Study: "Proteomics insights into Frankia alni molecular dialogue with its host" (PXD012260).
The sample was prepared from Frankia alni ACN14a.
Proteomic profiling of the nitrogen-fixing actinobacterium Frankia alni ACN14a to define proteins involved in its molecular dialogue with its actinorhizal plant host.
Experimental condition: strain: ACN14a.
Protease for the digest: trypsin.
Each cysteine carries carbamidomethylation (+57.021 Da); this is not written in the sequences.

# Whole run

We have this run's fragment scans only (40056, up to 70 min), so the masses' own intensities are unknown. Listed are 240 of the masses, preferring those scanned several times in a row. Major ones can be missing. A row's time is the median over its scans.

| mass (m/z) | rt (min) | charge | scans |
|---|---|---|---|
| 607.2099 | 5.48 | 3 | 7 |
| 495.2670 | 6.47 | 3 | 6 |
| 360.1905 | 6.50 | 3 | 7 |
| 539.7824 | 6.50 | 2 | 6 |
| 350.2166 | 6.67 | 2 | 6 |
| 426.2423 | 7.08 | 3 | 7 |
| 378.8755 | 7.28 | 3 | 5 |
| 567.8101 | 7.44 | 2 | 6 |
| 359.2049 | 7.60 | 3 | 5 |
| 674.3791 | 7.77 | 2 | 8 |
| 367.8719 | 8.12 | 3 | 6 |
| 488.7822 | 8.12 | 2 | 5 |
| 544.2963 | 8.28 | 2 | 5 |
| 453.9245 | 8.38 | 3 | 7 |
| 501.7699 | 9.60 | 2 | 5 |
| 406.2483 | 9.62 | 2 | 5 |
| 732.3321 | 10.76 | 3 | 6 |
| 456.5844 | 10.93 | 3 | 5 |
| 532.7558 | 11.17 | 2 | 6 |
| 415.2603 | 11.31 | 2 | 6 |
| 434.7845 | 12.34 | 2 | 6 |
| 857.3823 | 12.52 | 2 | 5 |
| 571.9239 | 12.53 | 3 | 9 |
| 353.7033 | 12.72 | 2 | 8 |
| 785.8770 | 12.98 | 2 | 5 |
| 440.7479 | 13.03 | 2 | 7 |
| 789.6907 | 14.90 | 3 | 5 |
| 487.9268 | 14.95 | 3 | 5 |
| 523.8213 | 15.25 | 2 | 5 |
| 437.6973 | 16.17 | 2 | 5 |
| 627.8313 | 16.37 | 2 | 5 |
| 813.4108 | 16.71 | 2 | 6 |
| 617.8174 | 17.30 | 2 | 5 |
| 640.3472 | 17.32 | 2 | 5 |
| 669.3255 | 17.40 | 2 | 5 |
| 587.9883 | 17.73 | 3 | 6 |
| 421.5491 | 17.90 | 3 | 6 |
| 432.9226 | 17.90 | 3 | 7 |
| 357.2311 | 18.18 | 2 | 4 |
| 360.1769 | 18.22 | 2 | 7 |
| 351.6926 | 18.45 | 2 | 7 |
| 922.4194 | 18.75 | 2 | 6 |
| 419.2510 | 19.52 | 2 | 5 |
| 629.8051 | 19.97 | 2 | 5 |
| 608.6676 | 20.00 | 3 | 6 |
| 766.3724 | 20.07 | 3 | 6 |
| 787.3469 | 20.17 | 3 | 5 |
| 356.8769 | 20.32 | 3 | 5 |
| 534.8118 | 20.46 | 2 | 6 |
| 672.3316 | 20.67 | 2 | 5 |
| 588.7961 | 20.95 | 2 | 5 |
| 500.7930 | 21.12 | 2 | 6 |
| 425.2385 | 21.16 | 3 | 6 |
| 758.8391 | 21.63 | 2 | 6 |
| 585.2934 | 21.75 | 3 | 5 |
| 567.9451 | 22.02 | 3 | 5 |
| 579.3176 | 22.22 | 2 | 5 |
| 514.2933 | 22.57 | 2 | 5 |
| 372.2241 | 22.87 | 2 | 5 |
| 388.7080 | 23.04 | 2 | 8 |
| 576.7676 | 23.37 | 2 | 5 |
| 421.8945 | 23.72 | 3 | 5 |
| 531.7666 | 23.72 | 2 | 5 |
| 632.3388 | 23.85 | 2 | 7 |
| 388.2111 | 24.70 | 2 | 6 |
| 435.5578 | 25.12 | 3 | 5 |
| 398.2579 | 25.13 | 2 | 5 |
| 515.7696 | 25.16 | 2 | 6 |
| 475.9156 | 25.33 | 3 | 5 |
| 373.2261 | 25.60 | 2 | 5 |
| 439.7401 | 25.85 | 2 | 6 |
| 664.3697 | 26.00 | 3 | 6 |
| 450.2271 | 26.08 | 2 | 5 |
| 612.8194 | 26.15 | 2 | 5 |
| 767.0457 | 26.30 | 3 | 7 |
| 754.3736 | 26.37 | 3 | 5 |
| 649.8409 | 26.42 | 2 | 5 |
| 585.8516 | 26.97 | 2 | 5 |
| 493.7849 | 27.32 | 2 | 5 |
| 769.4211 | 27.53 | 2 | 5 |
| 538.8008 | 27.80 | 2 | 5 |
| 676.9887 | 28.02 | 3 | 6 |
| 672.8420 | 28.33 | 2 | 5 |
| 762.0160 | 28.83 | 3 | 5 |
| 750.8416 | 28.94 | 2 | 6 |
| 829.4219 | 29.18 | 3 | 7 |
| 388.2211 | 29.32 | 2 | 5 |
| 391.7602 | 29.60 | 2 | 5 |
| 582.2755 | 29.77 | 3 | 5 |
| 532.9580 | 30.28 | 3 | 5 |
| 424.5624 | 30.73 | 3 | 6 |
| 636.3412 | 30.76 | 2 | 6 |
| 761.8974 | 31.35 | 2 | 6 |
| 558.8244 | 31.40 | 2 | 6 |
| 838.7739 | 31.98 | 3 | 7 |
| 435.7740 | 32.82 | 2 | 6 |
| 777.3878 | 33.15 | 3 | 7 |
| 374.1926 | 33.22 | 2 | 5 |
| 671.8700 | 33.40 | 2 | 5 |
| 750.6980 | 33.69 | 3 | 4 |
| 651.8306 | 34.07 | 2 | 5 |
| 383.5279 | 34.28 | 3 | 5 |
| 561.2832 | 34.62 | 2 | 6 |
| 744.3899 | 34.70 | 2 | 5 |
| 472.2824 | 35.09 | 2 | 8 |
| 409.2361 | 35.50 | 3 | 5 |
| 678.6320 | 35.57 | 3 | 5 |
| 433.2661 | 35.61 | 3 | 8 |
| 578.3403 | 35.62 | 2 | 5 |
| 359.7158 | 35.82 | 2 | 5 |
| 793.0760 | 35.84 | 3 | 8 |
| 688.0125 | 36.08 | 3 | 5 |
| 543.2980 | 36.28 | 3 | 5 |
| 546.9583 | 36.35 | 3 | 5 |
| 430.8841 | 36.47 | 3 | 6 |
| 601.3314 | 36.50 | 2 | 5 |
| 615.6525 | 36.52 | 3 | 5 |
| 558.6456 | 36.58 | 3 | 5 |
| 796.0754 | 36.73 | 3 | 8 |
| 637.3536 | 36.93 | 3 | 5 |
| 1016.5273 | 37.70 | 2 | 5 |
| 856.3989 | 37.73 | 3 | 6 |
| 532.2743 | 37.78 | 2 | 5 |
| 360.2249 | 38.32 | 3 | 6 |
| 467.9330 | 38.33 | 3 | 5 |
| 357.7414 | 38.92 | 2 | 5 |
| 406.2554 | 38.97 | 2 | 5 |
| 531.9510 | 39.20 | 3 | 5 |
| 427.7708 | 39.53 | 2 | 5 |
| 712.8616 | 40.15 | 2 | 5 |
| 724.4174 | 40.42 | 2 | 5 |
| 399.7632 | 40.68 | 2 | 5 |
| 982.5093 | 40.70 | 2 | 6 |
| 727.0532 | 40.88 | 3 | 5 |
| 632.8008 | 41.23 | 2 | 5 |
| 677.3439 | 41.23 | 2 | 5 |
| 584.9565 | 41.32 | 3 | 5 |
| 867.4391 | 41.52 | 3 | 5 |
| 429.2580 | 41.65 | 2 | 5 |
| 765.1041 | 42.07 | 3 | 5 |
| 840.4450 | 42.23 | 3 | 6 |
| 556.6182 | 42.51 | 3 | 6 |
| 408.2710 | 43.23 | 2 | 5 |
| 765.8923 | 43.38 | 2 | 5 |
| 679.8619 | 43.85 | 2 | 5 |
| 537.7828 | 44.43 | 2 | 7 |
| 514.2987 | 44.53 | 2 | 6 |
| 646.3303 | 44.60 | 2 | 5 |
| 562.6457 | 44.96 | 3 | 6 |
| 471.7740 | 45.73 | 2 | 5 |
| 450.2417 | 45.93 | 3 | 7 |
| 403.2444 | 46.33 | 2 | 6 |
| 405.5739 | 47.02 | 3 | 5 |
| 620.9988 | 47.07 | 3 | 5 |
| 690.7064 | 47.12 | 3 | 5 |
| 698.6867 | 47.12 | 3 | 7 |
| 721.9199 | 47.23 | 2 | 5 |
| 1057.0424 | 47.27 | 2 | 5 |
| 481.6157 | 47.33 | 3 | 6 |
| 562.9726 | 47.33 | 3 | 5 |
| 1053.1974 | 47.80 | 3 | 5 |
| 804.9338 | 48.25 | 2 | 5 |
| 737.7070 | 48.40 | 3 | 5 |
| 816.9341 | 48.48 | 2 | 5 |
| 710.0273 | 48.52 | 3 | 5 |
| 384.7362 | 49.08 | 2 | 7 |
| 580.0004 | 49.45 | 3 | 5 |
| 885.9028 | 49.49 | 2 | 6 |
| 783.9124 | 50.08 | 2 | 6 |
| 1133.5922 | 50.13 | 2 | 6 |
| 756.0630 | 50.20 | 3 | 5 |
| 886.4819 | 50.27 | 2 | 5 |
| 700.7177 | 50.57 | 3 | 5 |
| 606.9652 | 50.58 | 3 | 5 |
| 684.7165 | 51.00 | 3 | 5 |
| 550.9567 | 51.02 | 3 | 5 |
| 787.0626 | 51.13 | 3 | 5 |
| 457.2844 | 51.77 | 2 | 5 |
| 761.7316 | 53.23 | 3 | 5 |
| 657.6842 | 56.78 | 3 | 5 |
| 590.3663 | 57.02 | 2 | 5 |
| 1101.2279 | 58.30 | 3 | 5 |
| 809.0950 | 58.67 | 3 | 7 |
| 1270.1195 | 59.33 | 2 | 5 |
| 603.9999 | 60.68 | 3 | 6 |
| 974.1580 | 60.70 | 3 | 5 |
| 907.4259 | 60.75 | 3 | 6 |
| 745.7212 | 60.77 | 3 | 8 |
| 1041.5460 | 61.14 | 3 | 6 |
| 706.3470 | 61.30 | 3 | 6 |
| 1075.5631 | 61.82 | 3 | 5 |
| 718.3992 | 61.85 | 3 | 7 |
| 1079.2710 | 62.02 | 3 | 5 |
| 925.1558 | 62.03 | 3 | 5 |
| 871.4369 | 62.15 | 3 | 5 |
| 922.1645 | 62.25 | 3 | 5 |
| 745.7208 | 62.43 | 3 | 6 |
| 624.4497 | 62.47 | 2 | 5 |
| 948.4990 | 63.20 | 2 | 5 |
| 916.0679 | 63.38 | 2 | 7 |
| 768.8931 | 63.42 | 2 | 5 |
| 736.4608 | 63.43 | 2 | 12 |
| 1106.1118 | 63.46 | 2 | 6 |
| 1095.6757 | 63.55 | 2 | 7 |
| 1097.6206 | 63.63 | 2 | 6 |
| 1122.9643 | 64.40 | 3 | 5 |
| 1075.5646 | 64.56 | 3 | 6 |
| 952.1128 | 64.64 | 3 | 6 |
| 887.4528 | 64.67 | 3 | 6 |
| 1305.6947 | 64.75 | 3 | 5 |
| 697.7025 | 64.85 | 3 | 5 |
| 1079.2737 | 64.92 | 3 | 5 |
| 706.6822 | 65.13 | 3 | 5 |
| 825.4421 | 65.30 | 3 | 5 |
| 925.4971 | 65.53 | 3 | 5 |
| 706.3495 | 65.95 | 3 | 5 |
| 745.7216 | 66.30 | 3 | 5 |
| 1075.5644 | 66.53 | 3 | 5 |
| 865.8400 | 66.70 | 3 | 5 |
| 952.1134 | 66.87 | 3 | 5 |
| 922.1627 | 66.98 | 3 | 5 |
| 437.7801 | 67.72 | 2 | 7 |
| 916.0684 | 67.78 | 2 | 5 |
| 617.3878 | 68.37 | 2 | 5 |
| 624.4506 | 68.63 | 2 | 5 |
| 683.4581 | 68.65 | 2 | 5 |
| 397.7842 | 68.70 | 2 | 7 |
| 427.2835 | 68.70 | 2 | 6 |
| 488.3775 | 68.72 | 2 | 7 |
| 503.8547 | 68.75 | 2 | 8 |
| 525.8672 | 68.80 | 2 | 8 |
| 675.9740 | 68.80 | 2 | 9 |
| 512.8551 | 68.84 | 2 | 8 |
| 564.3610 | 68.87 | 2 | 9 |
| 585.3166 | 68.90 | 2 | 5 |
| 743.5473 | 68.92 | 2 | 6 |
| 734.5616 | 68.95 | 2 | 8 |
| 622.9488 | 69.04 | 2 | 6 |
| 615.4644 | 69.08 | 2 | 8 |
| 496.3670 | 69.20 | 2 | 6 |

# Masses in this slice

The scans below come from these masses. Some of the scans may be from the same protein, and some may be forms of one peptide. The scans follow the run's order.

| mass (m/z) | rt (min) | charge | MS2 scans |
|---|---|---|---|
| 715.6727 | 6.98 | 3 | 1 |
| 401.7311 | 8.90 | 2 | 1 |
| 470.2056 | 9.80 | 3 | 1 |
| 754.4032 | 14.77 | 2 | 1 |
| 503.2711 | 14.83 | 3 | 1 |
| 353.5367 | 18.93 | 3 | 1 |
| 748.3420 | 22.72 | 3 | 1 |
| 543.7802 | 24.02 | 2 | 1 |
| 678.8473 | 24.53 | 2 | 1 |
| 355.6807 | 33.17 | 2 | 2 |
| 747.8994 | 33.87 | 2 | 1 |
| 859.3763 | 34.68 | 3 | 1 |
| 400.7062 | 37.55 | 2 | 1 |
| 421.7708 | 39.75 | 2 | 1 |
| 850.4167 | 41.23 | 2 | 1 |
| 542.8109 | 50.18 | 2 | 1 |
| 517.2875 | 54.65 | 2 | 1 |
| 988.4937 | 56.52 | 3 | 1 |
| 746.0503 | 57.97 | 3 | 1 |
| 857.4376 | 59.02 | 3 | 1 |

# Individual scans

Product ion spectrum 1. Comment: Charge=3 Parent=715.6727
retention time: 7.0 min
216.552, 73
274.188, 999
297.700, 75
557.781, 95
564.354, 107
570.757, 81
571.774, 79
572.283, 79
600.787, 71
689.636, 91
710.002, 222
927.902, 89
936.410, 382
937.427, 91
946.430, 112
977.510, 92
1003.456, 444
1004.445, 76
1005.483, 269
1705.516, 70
Identified fragments:
274.188	y2 +VR
946.430	y12
1003.456	y13 +G
570.757	y14^2 +H
1005.483	b13
571.774	b14^2 +H
936.410	b25^2
572.283	y6-18
927.902	b25-17^2
710.002	parent-17^3
Candidates, best first: {"RGGIGHGAGGGGAHGGGGAGGGGSDVR": 0.60}

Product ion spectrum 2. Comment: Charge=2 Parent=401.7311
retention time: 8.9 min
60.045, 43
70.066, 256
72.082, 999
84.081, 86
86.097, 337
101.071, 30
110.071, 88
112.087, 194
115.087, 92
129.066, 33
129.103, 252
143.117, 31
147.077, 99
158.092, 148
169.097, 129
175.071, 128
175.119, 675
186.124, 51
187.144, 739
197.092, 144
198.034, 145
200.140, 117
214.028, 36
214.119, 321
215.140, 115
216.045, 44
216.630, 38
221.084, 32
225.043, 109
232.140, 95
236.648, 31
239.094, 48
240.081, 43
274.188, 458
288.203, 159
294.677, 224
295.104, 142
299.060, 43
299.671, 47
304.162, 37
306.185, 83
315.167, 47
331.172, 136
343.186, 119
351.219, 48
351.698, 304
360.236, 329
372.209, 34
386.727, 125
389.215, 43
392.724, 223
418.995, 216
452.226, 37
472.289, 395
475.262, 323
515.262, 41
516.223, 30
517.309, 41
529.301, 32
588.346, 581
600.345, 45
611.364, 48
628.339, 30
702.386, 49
Identified fragments:
175.119	y1 +R
288.203	y2 +L
472.289	y4 +PS
236.648	y4^2
175.071	b2 +SS
331.172	b3 +R
515.262	b5 +PS
628.339	b6 +L
158.092	y1-17
611.364	y5-17
306.185	y5-17^2
60.045	a1
147.077	a2
600.345	a6
392.724	parent-18^2
70.066	Imm-P
86.097	Imm-L/I
112.087	Imm-R-17
Candidates, best first: {"SSRPSLR": 0.95}
Probably co-isolated: VNLDKGR, charge 2, m/z 401.23; its peaks: b2 214.119, y2 232.140, y3 360.236, y4 475.262, y5 588.346, y6 702.386

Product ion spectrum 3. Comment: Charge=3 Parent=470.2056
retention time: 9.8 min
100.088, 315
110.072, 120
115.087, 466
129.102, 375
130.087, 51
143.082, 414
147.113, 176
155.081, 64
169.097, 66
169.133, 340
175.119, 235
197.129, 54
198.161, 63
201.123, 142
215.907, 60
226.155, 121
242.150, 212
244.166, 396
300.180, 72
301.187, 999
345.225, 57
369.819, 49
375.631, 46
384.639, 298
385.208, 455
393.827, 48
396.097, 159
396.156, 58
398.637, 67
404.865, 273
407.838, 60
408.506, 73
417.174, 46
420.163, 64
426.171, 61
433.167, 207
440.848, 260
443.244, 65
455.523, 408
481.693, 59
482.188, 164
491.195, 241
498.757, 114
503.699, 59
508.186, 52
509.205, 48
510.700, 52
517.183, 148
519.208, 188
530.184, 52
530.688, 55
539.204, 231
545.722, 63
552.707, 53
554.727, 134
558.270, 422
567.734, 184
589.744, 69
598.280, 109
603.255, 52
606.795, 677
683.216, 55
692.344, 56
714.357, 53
Identified fragments: no assignments
Candidates, best first: unknown

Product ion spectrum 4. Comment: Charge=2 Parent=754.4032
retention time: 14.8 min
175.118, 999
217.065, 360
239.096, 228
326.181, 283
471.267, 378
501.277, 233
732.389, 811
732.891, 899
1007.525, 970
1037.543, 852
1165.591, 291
Identified fragments:
175.118	y1 +R
471.267	y4 +QPA
1007.525	y9
501.277	b5
1037.543	b10
1165.591	b11 +Q
326.181	y3-17
Candidates, best first: {"TTAARPNPVEQPAR": 0.90}

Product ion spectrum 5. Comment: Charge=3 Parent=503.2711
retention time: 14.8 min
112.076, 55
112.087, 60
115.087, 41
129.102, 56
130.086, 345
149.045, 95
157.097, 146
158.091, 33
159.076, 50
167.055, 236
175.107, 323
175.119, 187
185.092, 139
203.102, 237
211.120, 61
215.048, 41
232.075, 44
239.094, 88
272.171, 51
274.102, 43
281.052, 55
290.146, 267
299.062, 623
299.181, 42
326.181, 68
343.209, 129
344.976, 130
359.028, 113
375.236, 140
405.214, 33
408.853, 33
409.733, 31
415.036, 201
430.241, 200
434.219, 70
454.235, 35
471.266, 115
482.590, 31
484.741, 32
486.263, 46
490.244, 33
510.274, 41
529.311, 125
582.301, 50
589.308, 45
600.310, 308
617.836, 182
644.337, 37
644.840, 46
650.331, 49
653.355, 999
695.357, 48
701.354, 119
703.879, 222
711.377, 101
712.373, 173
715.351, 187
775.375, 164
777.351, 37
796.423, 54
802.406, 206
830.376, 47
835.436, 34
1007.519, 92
The same neutral mass as scan 4, at another charge and at about the same time. The peaks in common include that scan's y1, y4 and y9.
Identified fragments:
175.119	y1 +R
343.209	y3 +PA
471.266	y4 +Q
600.310	y5 +E
796.423	y7 +PV
1007.519	y9 +PN
617.836	y11^2 +AR
653.355	y12^2 +A
703.879	y13^2 +T
203.102	b2 +TT
712.373	b7
405.214	b8^2 +P
158.091	y1-17
326.181	y3-17
582.301	y5-18
644.840	y12-17^2
185.092	b2-18
175.107	a2
299.181	internal AAR
112.087	Imm-R-17
Candidates, best first: {"TTAARPNPVEQPAR": 0.99}

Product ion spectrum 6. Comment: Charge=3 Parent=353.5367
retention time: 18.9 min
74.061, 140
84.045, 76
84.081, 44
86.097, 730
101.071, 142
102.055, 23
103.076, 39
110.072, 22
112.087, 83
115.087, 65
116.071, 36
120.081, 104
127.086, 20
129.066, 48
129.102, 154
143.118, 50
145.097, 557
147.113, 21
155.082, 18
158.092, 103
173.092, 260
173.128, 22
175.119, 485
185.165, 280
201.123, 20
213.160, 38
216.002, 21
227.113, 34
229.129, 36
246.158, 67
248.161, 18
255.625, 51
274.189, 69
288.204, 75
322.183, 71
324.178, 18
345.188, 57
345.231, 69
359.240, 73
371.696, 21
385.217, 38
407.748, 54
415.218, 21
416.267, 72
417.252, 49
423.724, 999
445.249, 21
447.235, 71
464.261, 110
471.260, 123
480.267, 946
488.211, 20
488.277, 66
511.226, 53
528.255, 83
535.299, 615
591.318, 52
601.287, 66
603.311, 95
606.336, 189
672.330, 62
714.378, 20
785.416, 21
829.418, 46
Identified fragments:
175.119	y1 +R
246.158	y2 +A
359.240	y3 +L
488.277	y4 +E
603.311	y5 +D
423.724	y7^2 +SR
480.267	y8^2 +L
213.160	b2 +VL
158.092	y1-17
229.129	y2-17
471.260	y4-17
371.696	y6-17^2
829.418	y7-17
185.165	a2
173.128	internal LS-28
201.123	internal LS
488.211	internal SRDE
84.045	Imm-E-18
86.097	Imm-L/I
102.055	Imm-E
112.087	Imm-R-17
Candidates, best first: {"VLSRDELAR": 0.99}

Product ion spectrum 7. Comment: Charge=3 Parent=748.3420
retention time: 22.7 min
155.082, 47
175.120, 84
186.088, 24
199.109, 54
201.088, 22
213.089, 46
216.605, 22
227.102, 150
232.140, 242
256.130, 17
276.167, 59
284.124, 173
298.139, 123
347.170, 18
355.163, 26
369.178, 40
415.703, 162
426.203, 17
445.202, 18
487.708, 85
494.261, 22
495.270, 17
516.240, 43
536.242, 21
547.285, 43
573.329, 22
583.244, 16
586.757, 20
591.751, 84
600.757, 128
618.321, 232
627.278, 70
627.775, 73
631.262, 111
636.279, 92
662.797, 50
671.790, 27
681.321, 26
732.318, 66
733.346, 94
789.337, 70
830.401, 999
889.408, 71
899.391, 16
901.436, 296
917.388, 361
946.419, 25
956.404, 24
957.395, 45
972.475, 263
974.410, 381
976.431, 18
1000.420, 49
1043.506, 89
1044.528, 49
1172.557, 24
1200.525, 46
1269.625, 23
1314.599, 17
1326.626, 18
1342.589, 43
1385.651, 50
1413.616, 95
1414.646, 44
Identified fragments:
175.120	y1 +R
232.140	y2 +G
347.170	y3 +D
547.285	y5 +TV
618.321	y6 +A
733.346	y7 +D
830.401	y8 +P
415.703	y8^2
901.436	y9 +A
972.475	y10 +A
1043.506	y11 +A
1172.557	y12 +E
1269.625	y13 +P
1326.626	y14 +G
445.202	b4
516.240	b5 +A
631.262	b6 +D
732.318	b7 +T
789.337	b8 +G
917.388	b9 +Q
974.410	b10 +G
487.708	b10^2
536.242	b11^2 +P
1200.525	b12 +E
600.757	b12^2
636.279	b13^2 +A
1342.589	b14 +A
671.790	b14^2
1413.616	b15 +A
899.391	b19^2
956.404	b10-18
957.395	b10-17
591.751	b12-18^2
627.278	b13-18^2
662.797	b14-18^2
946.419	a10
155.082	internal GP
186.088	internal GQ
199.109	internal PE-28
201.088	internal EA
213.089	internal PD
227.102	internal PE
284.124	internal GPE
298.139	internal PEA
355.163	internal GPEA
369.178	internal PEAA
627.775	b13-18^2 isotope
Candidates, best first: {"RGCAADTGQGPEAAAPDATVDGR": 0.99}

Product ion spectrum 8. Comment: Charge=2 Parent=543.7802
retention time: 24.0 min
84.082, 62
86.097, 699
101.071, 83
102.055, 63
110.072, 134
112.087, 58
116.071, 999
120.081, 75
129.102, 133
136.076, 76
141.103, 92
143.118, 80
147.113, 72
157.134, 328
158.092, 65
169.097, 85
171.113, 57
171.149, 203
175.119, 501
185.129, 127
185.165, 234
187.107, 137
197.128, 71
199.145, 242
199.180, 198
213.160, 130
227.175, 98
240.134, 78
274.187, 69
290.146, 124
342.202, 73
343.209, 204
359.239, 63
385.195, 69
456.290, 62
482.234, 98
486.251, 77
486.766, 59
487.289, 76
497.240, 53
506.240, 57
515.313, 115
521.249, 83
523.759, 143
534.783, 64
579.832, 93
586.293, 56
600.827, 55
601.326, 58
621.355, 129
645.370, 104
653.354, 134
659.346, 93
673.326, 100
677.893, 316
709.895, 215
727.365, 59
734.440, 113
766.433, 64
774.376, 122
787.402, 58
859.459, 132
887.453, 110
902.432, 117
Identified fragments:
175.119	y1 +R
359.239	y3 +AL
487.289	y5 +AG
659.346	y7 +GD
787.402	y8 +Q
902.432	y9 +D
185.129	b2 +AI
158.092	y1-17
385.195	y8-18^2
157.134	a2
534.783	parent-18^2
86.097	Imm-L/I
101.071	Imm-Q
112.087	Imm-R-17
Candidates, best first: {"AIDQGDAGALR": 0.99}

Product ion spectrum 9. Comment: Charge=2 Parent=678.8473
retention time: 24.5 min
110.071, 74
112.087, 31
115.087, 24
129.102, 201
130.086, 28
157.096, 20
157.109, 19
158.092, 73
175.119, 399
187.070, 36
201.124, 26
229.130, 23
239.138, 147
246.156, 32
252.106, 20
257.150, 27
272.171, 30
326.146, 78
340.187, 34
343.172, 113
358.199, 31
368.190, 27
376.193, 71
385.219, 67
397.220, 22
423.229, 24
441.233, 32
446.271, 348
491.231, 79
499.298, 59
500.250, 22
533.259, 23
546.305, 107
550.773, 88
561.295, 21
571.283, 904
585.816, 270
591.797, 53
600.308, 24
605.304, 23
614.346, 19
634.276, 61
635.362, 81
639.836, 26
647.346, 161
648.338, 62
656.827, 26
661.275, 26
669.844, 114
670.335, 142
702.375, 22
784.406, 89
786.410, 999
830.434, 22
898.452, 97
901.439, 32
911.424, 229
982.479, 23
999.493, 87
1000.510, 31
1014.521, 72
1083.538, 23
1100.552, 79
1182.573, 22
Identified fragments:
175.119	y1 +R
246.156	y2 +A
446.271	y4 +VT
561.295	y5 +D
786.410	y7 +PQ
901.439	y8 +D
1014.521	y9 +L
585.816	y10^2 +R
187.070	b2 +AD
343.172	b3 +R
571.283	b5 +LD
911.424	b8 +PQD
1182.573	b11 +VTA
591.797	b11^2
157.109	y1-18
158.092	y1-17
229.130	y2-17
326.146	b3-17
669.844	parent-18^2
670.335	parent-17^2
201.124	internal VT
385.219	internal DRL
500.250	internal DRLD
112.087	Imm-R-17
Candidates, best first: {"ADRLDPQDVTAR": 0.99}

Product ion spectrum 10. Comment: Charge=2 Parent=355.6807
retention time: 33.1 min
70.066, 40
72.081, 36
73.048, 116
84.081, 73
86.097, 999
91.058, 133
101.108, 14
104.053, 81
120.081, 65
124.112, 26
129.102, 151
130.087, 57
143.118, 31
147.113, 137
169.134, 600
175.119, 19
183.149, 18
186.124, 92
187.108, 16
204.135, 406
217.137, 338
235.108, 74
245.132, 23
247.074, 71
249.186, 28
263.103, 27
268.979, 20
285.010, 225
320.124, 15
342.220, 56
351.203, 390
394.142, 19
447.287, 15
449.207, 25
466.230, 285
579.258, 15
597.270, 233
Identified fragments: no assignments
Candidates, best first: unassigned

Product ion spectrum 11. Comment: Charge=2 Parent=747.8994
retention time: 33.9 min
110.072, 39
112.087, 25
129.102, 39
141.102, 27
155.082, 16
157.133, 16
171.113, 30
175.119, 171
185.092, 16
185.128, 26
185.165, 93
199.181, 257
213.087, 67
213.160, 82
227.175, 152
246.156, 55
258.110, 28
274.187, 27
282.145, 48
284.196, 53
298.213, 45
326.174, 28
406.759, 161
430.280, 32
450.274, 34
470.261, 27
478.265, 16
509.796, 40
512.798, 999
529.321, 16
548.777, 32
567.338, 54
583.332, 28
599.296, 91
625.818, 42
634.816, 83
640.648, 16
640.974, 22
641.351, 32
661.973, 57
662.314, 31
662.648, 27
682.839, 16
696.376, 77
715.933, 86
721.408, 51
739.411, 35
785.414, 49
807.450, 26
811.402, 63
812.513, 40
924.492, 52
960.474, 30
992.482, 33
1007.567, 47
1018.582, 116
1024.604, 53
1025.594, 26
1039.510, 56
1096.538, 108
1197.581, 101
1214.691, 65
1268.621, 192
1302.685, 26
Identified fragments:
175.119	y1 +R
246.156	y2 +A
430.280	y4 +AI
567.338	y5 +H
696.376	y6 +E
811.402	y7 +D
924.492	y8 +L
1039.510	y9 +D
1096.538	y10 +G
548.777	y10^2
1197.581	y11 +T
599.296	y11^2
1268.621	y12 +A
634.816	y12^2
227.175	b2 +II
298.213	b3 +A
625.818	y12-18^2
682.839	y13-17^2
1302.685	b13-18
199.181	a2
110.072	Imm-H
112.087	Imm-R-17
Candidates, best first: {"IIATGDLDEHAIAR": 0.99}
Probably co-isolated: LVAADPDLVAPTRR, charge 2, m/z 747.43; its peaks: b2 213.160, b3 284.196, b5 470.261, y4 529.321, y7 812.513

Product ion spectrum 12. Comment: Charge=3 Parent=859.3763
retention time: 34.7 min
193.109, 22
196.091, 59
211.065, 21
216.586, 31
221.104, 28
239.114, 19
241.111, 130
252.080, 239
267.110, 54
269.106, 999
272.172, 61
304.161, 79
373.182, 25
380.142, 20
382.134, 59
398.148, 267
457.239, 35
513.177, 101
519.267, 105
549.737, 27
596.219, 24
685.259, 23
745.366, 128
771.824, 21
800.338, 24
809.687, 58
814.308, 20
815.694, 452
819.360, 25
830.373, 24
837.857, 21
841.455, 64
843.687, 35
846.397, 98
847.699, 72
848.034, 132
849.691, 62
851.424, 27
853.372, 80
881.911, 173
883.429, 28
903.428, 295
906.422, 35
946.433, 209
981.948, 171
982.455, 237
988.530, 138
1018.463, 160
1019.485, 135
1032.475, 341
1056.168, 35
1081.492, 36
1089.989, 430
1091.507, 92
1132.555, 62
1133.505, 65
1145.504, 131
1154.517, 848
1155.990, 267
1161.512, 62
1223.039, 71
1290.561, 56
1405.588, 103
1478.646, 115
Identified fragments:
519.267	y4
745.366	y6 +PE
373.182	y6^2
846.397	y7 +T
903.428	y8 +G
1018.463	y9 +D
1133.505	y10 +D
1478.646	y13 +PFT
881.911	y16^2 +AGR
946.433	y17^2 +E
981.948	y18^2 +A
1032.475	y19^2 +T
1089.989	y20^2 +D
1154.517	y21^2 +E
1223.039	y22^2 +H
815.694	y22^3
269.106	b2 +MH
398.148	b3 +E
513.177	b4 +D
685.259	b6 +TA
814.308	b7 +E
549.737	b10^2 +AGR
1081.492	y20-17^2
1145.504	y21-18^2
380.142	b3-18
596.219	b5-18
241.111	a2
853.372	parent-18^3
239.114	internal HE-28
267.110	internal HE
382.134	internal HED
982.455	y18^2 isotope
Candidates, best first: {"MHEDTAEAGRPFTDDGTPESAWR": 0.99}

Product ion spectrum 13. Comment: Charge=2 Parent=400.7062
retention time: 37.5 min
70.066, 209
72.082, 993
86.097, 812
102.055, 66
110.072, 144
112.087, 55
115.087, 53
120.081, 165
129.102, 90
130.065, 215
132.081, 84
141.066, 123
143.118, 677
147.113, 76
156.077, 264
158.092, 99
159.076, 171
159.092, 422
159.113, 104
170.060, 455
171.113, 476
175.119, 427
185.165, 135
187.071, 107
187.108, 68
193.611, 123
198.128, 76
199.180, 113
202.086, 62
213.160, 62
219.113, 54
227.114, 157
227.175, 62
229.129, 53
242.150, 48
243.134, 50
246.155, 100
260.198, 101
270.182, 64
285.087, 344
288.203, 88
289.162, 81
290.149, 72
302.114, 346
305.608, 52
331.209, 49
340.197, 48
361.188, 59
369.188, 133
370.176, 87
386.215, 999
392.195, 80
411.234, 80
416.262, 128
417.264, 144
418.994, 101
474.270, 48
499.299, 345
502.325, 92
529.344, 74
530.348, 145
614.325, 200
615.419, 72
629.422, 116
Identified fragments:
175.119	y1 +R
289.162	y3 +GG
386.215	y4 +P
193.611	y4^2
499.299	y5 +I
614.325	y6 +D
302.114	b2 +WD
158.092	y1-17
369.188	y4-17
392.195	parent-17^2
70.066	Imm-P
86.097	Imm-L/I
112.087	Imm-R-17
159.092	Imm-W
Candidates, best first: {"WDIPGGR": 0.99}

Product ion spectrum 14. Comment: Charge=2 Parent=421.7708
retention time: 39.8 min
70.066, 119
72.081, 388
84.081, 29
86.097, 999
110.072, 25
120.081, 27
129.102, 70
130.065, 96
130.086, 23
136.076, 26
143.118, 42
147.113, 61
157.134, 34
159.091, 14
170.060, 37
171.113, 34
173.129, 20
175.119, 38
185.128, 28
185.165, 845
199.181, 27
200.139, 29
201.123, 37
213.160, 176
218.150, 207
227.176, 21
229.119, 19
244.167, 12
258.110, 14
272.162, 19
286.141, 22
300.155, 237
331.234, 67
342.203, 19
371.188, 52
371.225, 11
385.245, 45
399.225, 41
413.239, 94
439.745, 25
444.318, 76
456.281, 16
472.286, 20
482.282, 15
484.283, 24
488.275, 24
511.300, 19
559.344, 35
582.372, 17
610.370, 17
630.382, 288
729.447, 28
Identified fragments:
147.113	y1 +K
218.150	y2 +A
331.234	y3 +I
444.318	y4 +L
559.344	y5 +D
630.382	y6 +A
729.447	y7 +V
213.160	b2 +LV
399.225	b4 +AD
129.102	y1-18
130.086	y1-17
200.139	y2-18
201.123	y2-17
185.165	a2
143.118	internal VA-28
157.134	internal IA-28
171.113	internal VA
185.128	internal IA
199.181	internal LI-28
227.176	internal LI
229.119	internal DL
286.141	internal VAD
300.155	internal ADL
342.203	internal DLI
413.239	internal ADLI
72.081	Imm-V
84.081	Imm-K-17
86.097	Imm-L/I
Candidates, best first: {"LVADLIAK": 0.99}

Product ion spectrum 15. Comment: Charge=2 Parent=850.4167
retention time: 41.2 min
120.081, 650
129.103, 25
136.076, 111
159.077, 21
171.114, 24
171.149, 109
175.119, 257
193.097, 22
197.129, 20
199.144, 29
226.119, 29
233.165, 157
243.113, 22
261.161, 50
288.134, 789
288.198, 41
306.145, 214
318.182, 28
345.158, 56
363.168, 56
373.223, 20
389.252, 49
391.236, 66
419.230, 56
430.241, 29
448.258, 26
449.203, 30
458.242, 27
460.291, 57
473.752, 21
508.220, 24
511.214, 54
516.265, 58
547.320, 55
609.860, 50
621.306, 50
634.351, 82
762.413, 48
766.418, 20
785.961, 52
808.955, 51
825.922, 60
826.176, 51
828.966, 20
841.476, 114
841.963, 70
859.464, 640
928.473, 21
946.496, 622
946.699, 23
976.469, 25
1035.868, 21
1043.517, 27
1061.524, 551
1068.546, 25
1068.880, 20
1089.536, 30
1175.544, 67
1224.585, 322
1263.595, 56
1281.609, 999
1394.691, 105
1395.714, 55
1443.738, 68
Identified fragments:
175.119	y1 +R
389.252	y3 +TI
460.291	y4 +A
547.320	y5 +S
634.351	y6 +S
762.413	y7 +Q
859.464	y8 +P
430.241	y8^2
946.496	y9 +S
473.752	y9^2
1061.524	y10 +D
1224.585	y11 +Y
1281.609	y12 +G
1394.691	y13 +I
159.077	b2 +GT
306.145	b3 +F
419.230	b4 +I
1043.517	y10-18
1263.595	y12-18
288.134	b3-18
458.242	b5-18
621.306	b6-18
391.236	a4
171.114	internal IG
226.119	internal PQ
233.165	internal FI-28
261.161	internal FI
318.182	internal FIG
449.203	internal IGYD
120.081	Imm-F
136.076	Imm-Y
Candidates, best first: {"GTFIGYDSPQSSATIR": 0.99}

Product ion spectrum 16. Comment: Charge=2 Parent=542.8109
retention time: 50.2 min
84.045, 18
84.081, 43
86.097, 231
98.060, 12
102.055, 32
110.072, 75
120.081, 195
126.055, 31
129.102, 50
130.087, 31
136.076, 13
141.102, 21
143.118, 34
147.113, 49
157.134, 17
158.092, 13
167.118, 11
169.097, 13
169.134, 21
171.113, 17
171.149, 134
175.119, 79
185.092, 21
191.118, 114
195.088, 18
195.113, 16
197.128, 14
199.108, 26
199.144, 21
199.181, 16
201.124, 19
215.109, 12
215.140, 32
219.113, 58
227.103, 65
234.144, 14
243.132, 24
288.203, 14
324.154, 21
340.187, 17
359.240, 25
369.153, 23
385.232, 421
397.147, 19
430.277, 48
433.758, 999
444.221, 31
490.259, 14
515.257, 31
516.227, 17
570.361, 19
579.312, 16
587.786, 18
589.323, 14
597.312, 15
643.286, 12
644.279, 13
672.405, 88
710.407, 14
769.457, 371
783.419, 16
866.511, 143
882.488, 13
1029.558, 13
Identified fragments:
175.119	y1 +R
288.203	y2 +L
359.240	y3 +A
430.277	y4 +A
672.405	y6 +EL
769.457	y7 +P
385.232	y7^2
866.511	y8 +P
433.758	y8^2
219.113	b2 +FA
158.092	y1-17
191.118	a2
141.102	internal AP-28
167.118	internal PP-28
169.097	internal AP
195.113	internal PP
199.108	internal PE-28
215.140	internal EL-28
227.103	internal PE
243.132	internal EL
324.154	internal PPE
340.187	internal PEL
579.312	internal PPELAA
84.045	Imm-E-18
86.097	Imm-L/I
102.055	Imm-E
120.081	Imm-F
Candidates, best first: {"FAPPELAALR": 0.99}

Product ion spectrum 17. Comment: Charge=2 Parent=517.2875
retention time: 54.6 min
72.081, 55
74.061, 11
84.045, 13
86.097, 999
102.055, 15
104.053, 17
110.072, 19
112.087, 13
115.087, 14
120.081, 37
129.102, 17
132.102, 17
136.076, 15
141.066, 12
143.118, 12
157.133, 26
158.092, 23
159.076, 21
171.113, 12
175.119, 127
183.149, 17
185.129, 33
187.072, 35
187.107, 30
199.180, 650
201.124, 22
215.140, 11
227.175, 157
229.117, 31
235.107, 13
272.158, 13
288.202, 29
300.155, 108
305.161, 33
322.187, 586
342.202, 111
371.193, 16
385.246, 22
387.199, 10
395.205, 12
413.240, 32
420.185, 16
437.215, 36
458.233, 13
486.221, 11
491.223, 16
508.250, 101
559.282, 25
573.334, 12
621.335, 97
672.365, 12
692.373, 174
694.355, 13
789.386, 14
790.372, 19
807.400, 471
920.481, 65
Identified fragments:
175.119	y1 +R
322.187	y2 +F
437.215	y3 +D
508.250	y4 +A
621.335	y5 +L
692.373	y6 +A
807.400	y7 +D
920.481	y8 +L
227.175	b2 +LL
342.202	b3 +D
413.240	b4 +A
158.092	y1-17
305.161	y2-17
420.185	y3-17
491.223	y4-17
789.386	y7-18
790.372	y7-17
199.180	a2
385.246	a4
157.133	internal AL-28
159.076	internal DA-28
185.129	internal AL
187.072	internal DA
201.124	internal LD-28
229.117	internal LD
300.155	internal LDA
371.193	internal DALA
86.097	Imm-L/I
112.087	Imm-R-17
120.081	Imm-F
Candidates, best first: {"LLDALADFR": 0.99}
Probably co-isolated: TPAGGAGLAALLTAPDR, charge 3, m/z 517.95; its peaks: y3 387.199, y4 458.233, y5 559.282, y6 672.365

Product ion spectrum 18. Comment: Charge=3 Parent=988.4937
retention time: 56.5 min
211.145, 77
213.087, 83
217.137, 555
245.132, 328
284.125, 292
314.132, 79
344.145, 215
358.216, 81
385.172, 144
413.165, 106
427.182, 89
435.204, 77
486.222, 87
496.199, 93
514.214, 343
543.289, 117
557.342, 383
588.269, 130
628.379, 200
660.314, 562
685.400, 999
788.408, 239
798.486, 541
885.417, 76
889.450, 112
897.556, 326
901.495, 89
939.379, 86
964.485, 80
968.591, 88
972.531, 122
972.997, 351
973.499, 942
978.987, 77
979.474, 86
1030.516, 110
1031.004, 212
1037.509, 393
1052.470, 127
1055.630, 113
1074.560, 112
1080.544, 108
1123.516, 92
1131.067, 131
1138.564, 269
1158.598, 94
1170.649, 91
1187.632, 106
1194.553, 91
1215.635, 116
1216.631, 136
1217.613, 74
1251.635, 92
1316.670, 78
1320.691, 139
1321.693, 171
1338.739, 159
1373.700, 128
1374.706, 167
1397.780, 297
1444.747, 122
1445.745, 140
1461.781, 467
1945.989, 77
Identified fragments:
557.342	y5
628.379	y6 +A
685.400	y7 +G
798.486	y8 +L
897.556	y9 +V
968.591	y10 +A
1055.630	y11 +S
1170.649	y12 +D
1338.739	y14 +PA
1052.470	b9
1123.516	b10 +A
1194.553	b11 +A
284.125	internal DPA
Candidates, best first: {"AVDCYTTQIAALSDDPADSAVLGAPTLAR at M+1": 0.90}

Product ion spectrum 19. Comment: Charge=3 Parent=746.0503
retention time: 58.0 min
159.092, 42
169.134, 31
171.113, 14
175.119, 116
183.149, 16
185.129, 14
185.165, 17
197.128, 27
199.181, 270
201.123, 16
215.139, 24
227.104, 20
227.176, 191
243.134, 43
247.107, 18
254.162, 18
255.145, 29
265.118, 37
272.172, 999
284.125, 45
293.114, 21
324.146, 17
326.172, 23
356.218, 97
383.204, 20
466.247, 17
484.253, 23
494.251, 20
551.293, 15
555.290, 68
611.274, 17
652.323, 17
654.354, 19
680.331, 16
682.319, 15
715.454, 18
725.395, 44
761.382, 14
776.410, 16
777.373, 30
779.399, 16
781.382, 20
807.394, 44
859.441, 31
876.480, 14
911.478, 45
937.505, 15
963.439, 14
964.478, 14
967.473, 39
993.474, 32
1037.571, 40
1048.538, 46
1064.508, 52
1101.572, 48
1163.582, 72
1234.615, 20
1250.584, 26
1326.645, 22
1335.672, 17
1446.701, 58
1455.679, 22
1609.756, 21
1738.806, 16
Identified fragments:
175.119	y1 +R
272.172	y2 +P
555.290	y5 +PAD
654.354	y6 +V
725.395	y7 +A
911.478	y8 +W
1048.538	y9 +H
1234.615	y10 +W
1335.672	y11 +T
761.382	y12^2 +W
859.441	y14^2 +PV
227.176	b2 +LL
356.218	b3 +E
254.162	y2-18
255.145	y2-17
199.181	a2
169.134	internal PV-28
171.113	internal AV
197.128	internal PV
215.139	internal LE-28
243.134	internal LE
265.118	internal EY-28
284.125	internal PAD
293.114	internal EY
324.146	internal WH
484.253	internal PVWT
494.251	internal HWAV
611.274	internal WTWH
807.394	internal PVWTWH
159.092	Imm-W
Candidates, best first: {"LLEYPVWTWHWAVPADPR": 0.95}

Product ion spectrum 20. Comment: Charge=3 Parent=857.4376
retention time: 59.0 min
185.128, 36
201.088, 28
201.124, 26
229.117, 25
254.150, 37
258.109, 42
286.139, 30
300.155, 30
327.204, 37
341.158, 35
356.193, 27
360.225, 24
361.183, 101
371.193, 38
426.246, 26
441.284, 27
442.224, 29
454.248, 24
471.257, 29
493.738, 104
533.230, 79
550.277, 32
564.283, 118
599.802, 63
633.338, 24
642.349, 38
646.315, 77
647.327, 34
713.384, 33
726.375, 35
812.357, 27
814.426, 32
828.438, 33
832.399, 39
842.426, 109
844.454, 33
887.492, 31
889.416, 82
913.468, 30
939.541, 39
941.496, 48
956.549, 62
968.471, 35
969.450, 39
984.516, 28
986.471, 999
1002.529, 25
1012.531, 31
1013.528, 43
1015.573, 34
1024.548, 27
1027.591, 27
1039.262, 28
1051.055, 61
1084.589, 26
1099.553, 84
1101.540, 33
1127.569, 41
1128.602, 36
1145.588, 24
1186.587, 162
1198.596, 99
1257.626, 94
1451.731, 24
Identified fragments:
361.183	y3 +ADR
533.230	y5 +GD
646.315	y6 +L
832.399	y7 +W
889.416	y8 +G
986.471	y9 +P
493.738	y9^2
1099.553	y10 +L
550.277	y10^2
1186.587	y11 +S
1257.626	y12 +A
327.204	b3 +PTK
642.349	b6 +LDS
713.384	b7 +A
842.426	b8 +E
941.496	b9 +V
471.257	b9^2
1012.531	b10 +A
1127.569	b11 +D
564.283	b11^2
1198.596	b12 +A
599.802	b12^2
969.450	y9-17
1451.731	b15-18
726.375	b15-18^2
814.426	a8
185.128	internal AL
201.088	internal AE
201.124	internal SL
229.117	internal LD
258.109	internal ADA
286.139	internal VAD
300.155	internal AEV
341.158	internal PGW
371.193	internal AEVA
454.248	internal LPGW
1013.528	b10 isotope
Candidates, best first: {"PTKLDSAEVADALASLPGWLGDADR at M+2": 0.99}

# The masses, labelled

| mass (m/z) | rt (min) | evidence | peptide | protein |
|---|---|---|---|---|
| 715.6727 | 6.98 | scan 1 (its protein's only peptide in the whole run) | RGGIGHGAGGGGAHGGGGAGGGGSDVR (uncertain) | receptor protein-tyrosine kinase (Q0RBU5), if the peptide is right (rests on one peptide) |
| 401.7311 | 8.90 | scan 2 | SSRPSLR | WD-repeat protein (Q0RST7) |
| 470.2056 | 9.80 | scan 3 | unknown | - |
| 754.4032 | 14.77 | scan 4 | TTAARPNPVEQPAR | WD-repeat protein (Q0RST7) |
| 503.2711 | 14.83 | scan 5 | TTAARPNPVEQPAR | WD-repeat protein (Q0RST7) |
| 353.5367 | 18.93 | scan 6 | VLSRDELAR | HTH cro/C1-type domain-containing protein (Q0RRY6) |
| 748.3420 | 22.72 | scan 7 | RGCAADTGQGPEAAAPDATVDGR | HTH cro/C1-type domain-containing protein (Q0RRY6) |
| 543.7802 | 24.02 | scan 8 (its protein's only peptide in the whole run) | AIDQGDAGALR | SnoaL-like domain-containing protein (Q0RLA1) (rests on one peptide) |
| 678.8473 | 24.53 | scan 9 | ADRLDPQDVTAR | HTH cro/C1-type domain-containing protein (Q0RRY6) |
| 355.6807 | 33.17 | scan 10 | unknown | - |
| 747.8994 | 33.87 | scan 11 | IIATGDLDEHAIAR | Nicotinate phosphoribosyltransferase (Q0RQM5) |
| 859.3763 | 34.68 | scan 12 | MHEDTAEAGRPFTDDGTPESAWR | LmbE-like protein (Q0RBX2) |
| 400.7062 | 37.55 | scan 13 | WDIPGGR | WD-repeat protein (Q0RST7) |
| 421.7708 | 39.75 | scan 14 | LVADLIAK | HTH cro/C1-type domain-containing protein (Q0RRY6) |
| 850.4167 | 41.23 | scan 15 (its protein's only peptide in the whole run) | GTFIGYDSPQSSATIR | LppP/LprE family lipoprotein (Q0RHV4) (rests on one peptide) |
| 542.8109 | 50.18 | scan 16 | FAPPELAALR | Nicotinate phosphoribosyltransferase (Q0RQM5) |
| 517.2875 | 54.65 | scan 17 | LLDALADFR | Nicotinate phosphoribosyltransferase (Q0RQM5) |
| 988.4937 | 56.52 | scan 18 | AVDCYTTQIAALSDDPADSAVLGAPTLAR at M+1 | LmbE-like protein (Q0RBX2) |
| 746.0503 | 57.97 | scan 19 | LLEYPVWTWHWAVPADPR | LmbE-like protein (Q0RBX2) |
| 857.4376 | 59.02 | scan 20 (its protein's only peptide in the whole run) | PTKLDSAEVADALASLPGWLGDADR at M+2 | Putative pterin-4-alpha-carbinolamine dehydratase (Q0RCR5) (rests on one peptide) |

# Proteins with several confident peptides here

- Scans 2, 4, 5 and 13: 3 peptides of WD-repeat protein (FRAAL0698, Q0RST7). These scans cover residues 339-359 and 442-448 of its 741 residues.
- Scans 6, 7, 9 and 14: 4 peptides of HTH cro/C1-type domain-containing protein (FRAAL1014, Q0RRY6). These scans cover residues 11-19, 105-124 and 208-230 of its 371 residues.
- Scans 11, 16 and 17: 3 peptides of Nicotinate phosphoribosyltransferase (FRAAL1493, Q0RQM5). These scans cover residues 68-86 and 292-305 of its 522 residues.
- Scans 12, 18 and 19: 3 peptides of LmbE-like protein (FRAAL6435, Q0RBX2). These scans cover residues 1-23, 175-192 and 214-242 of its 252 residues.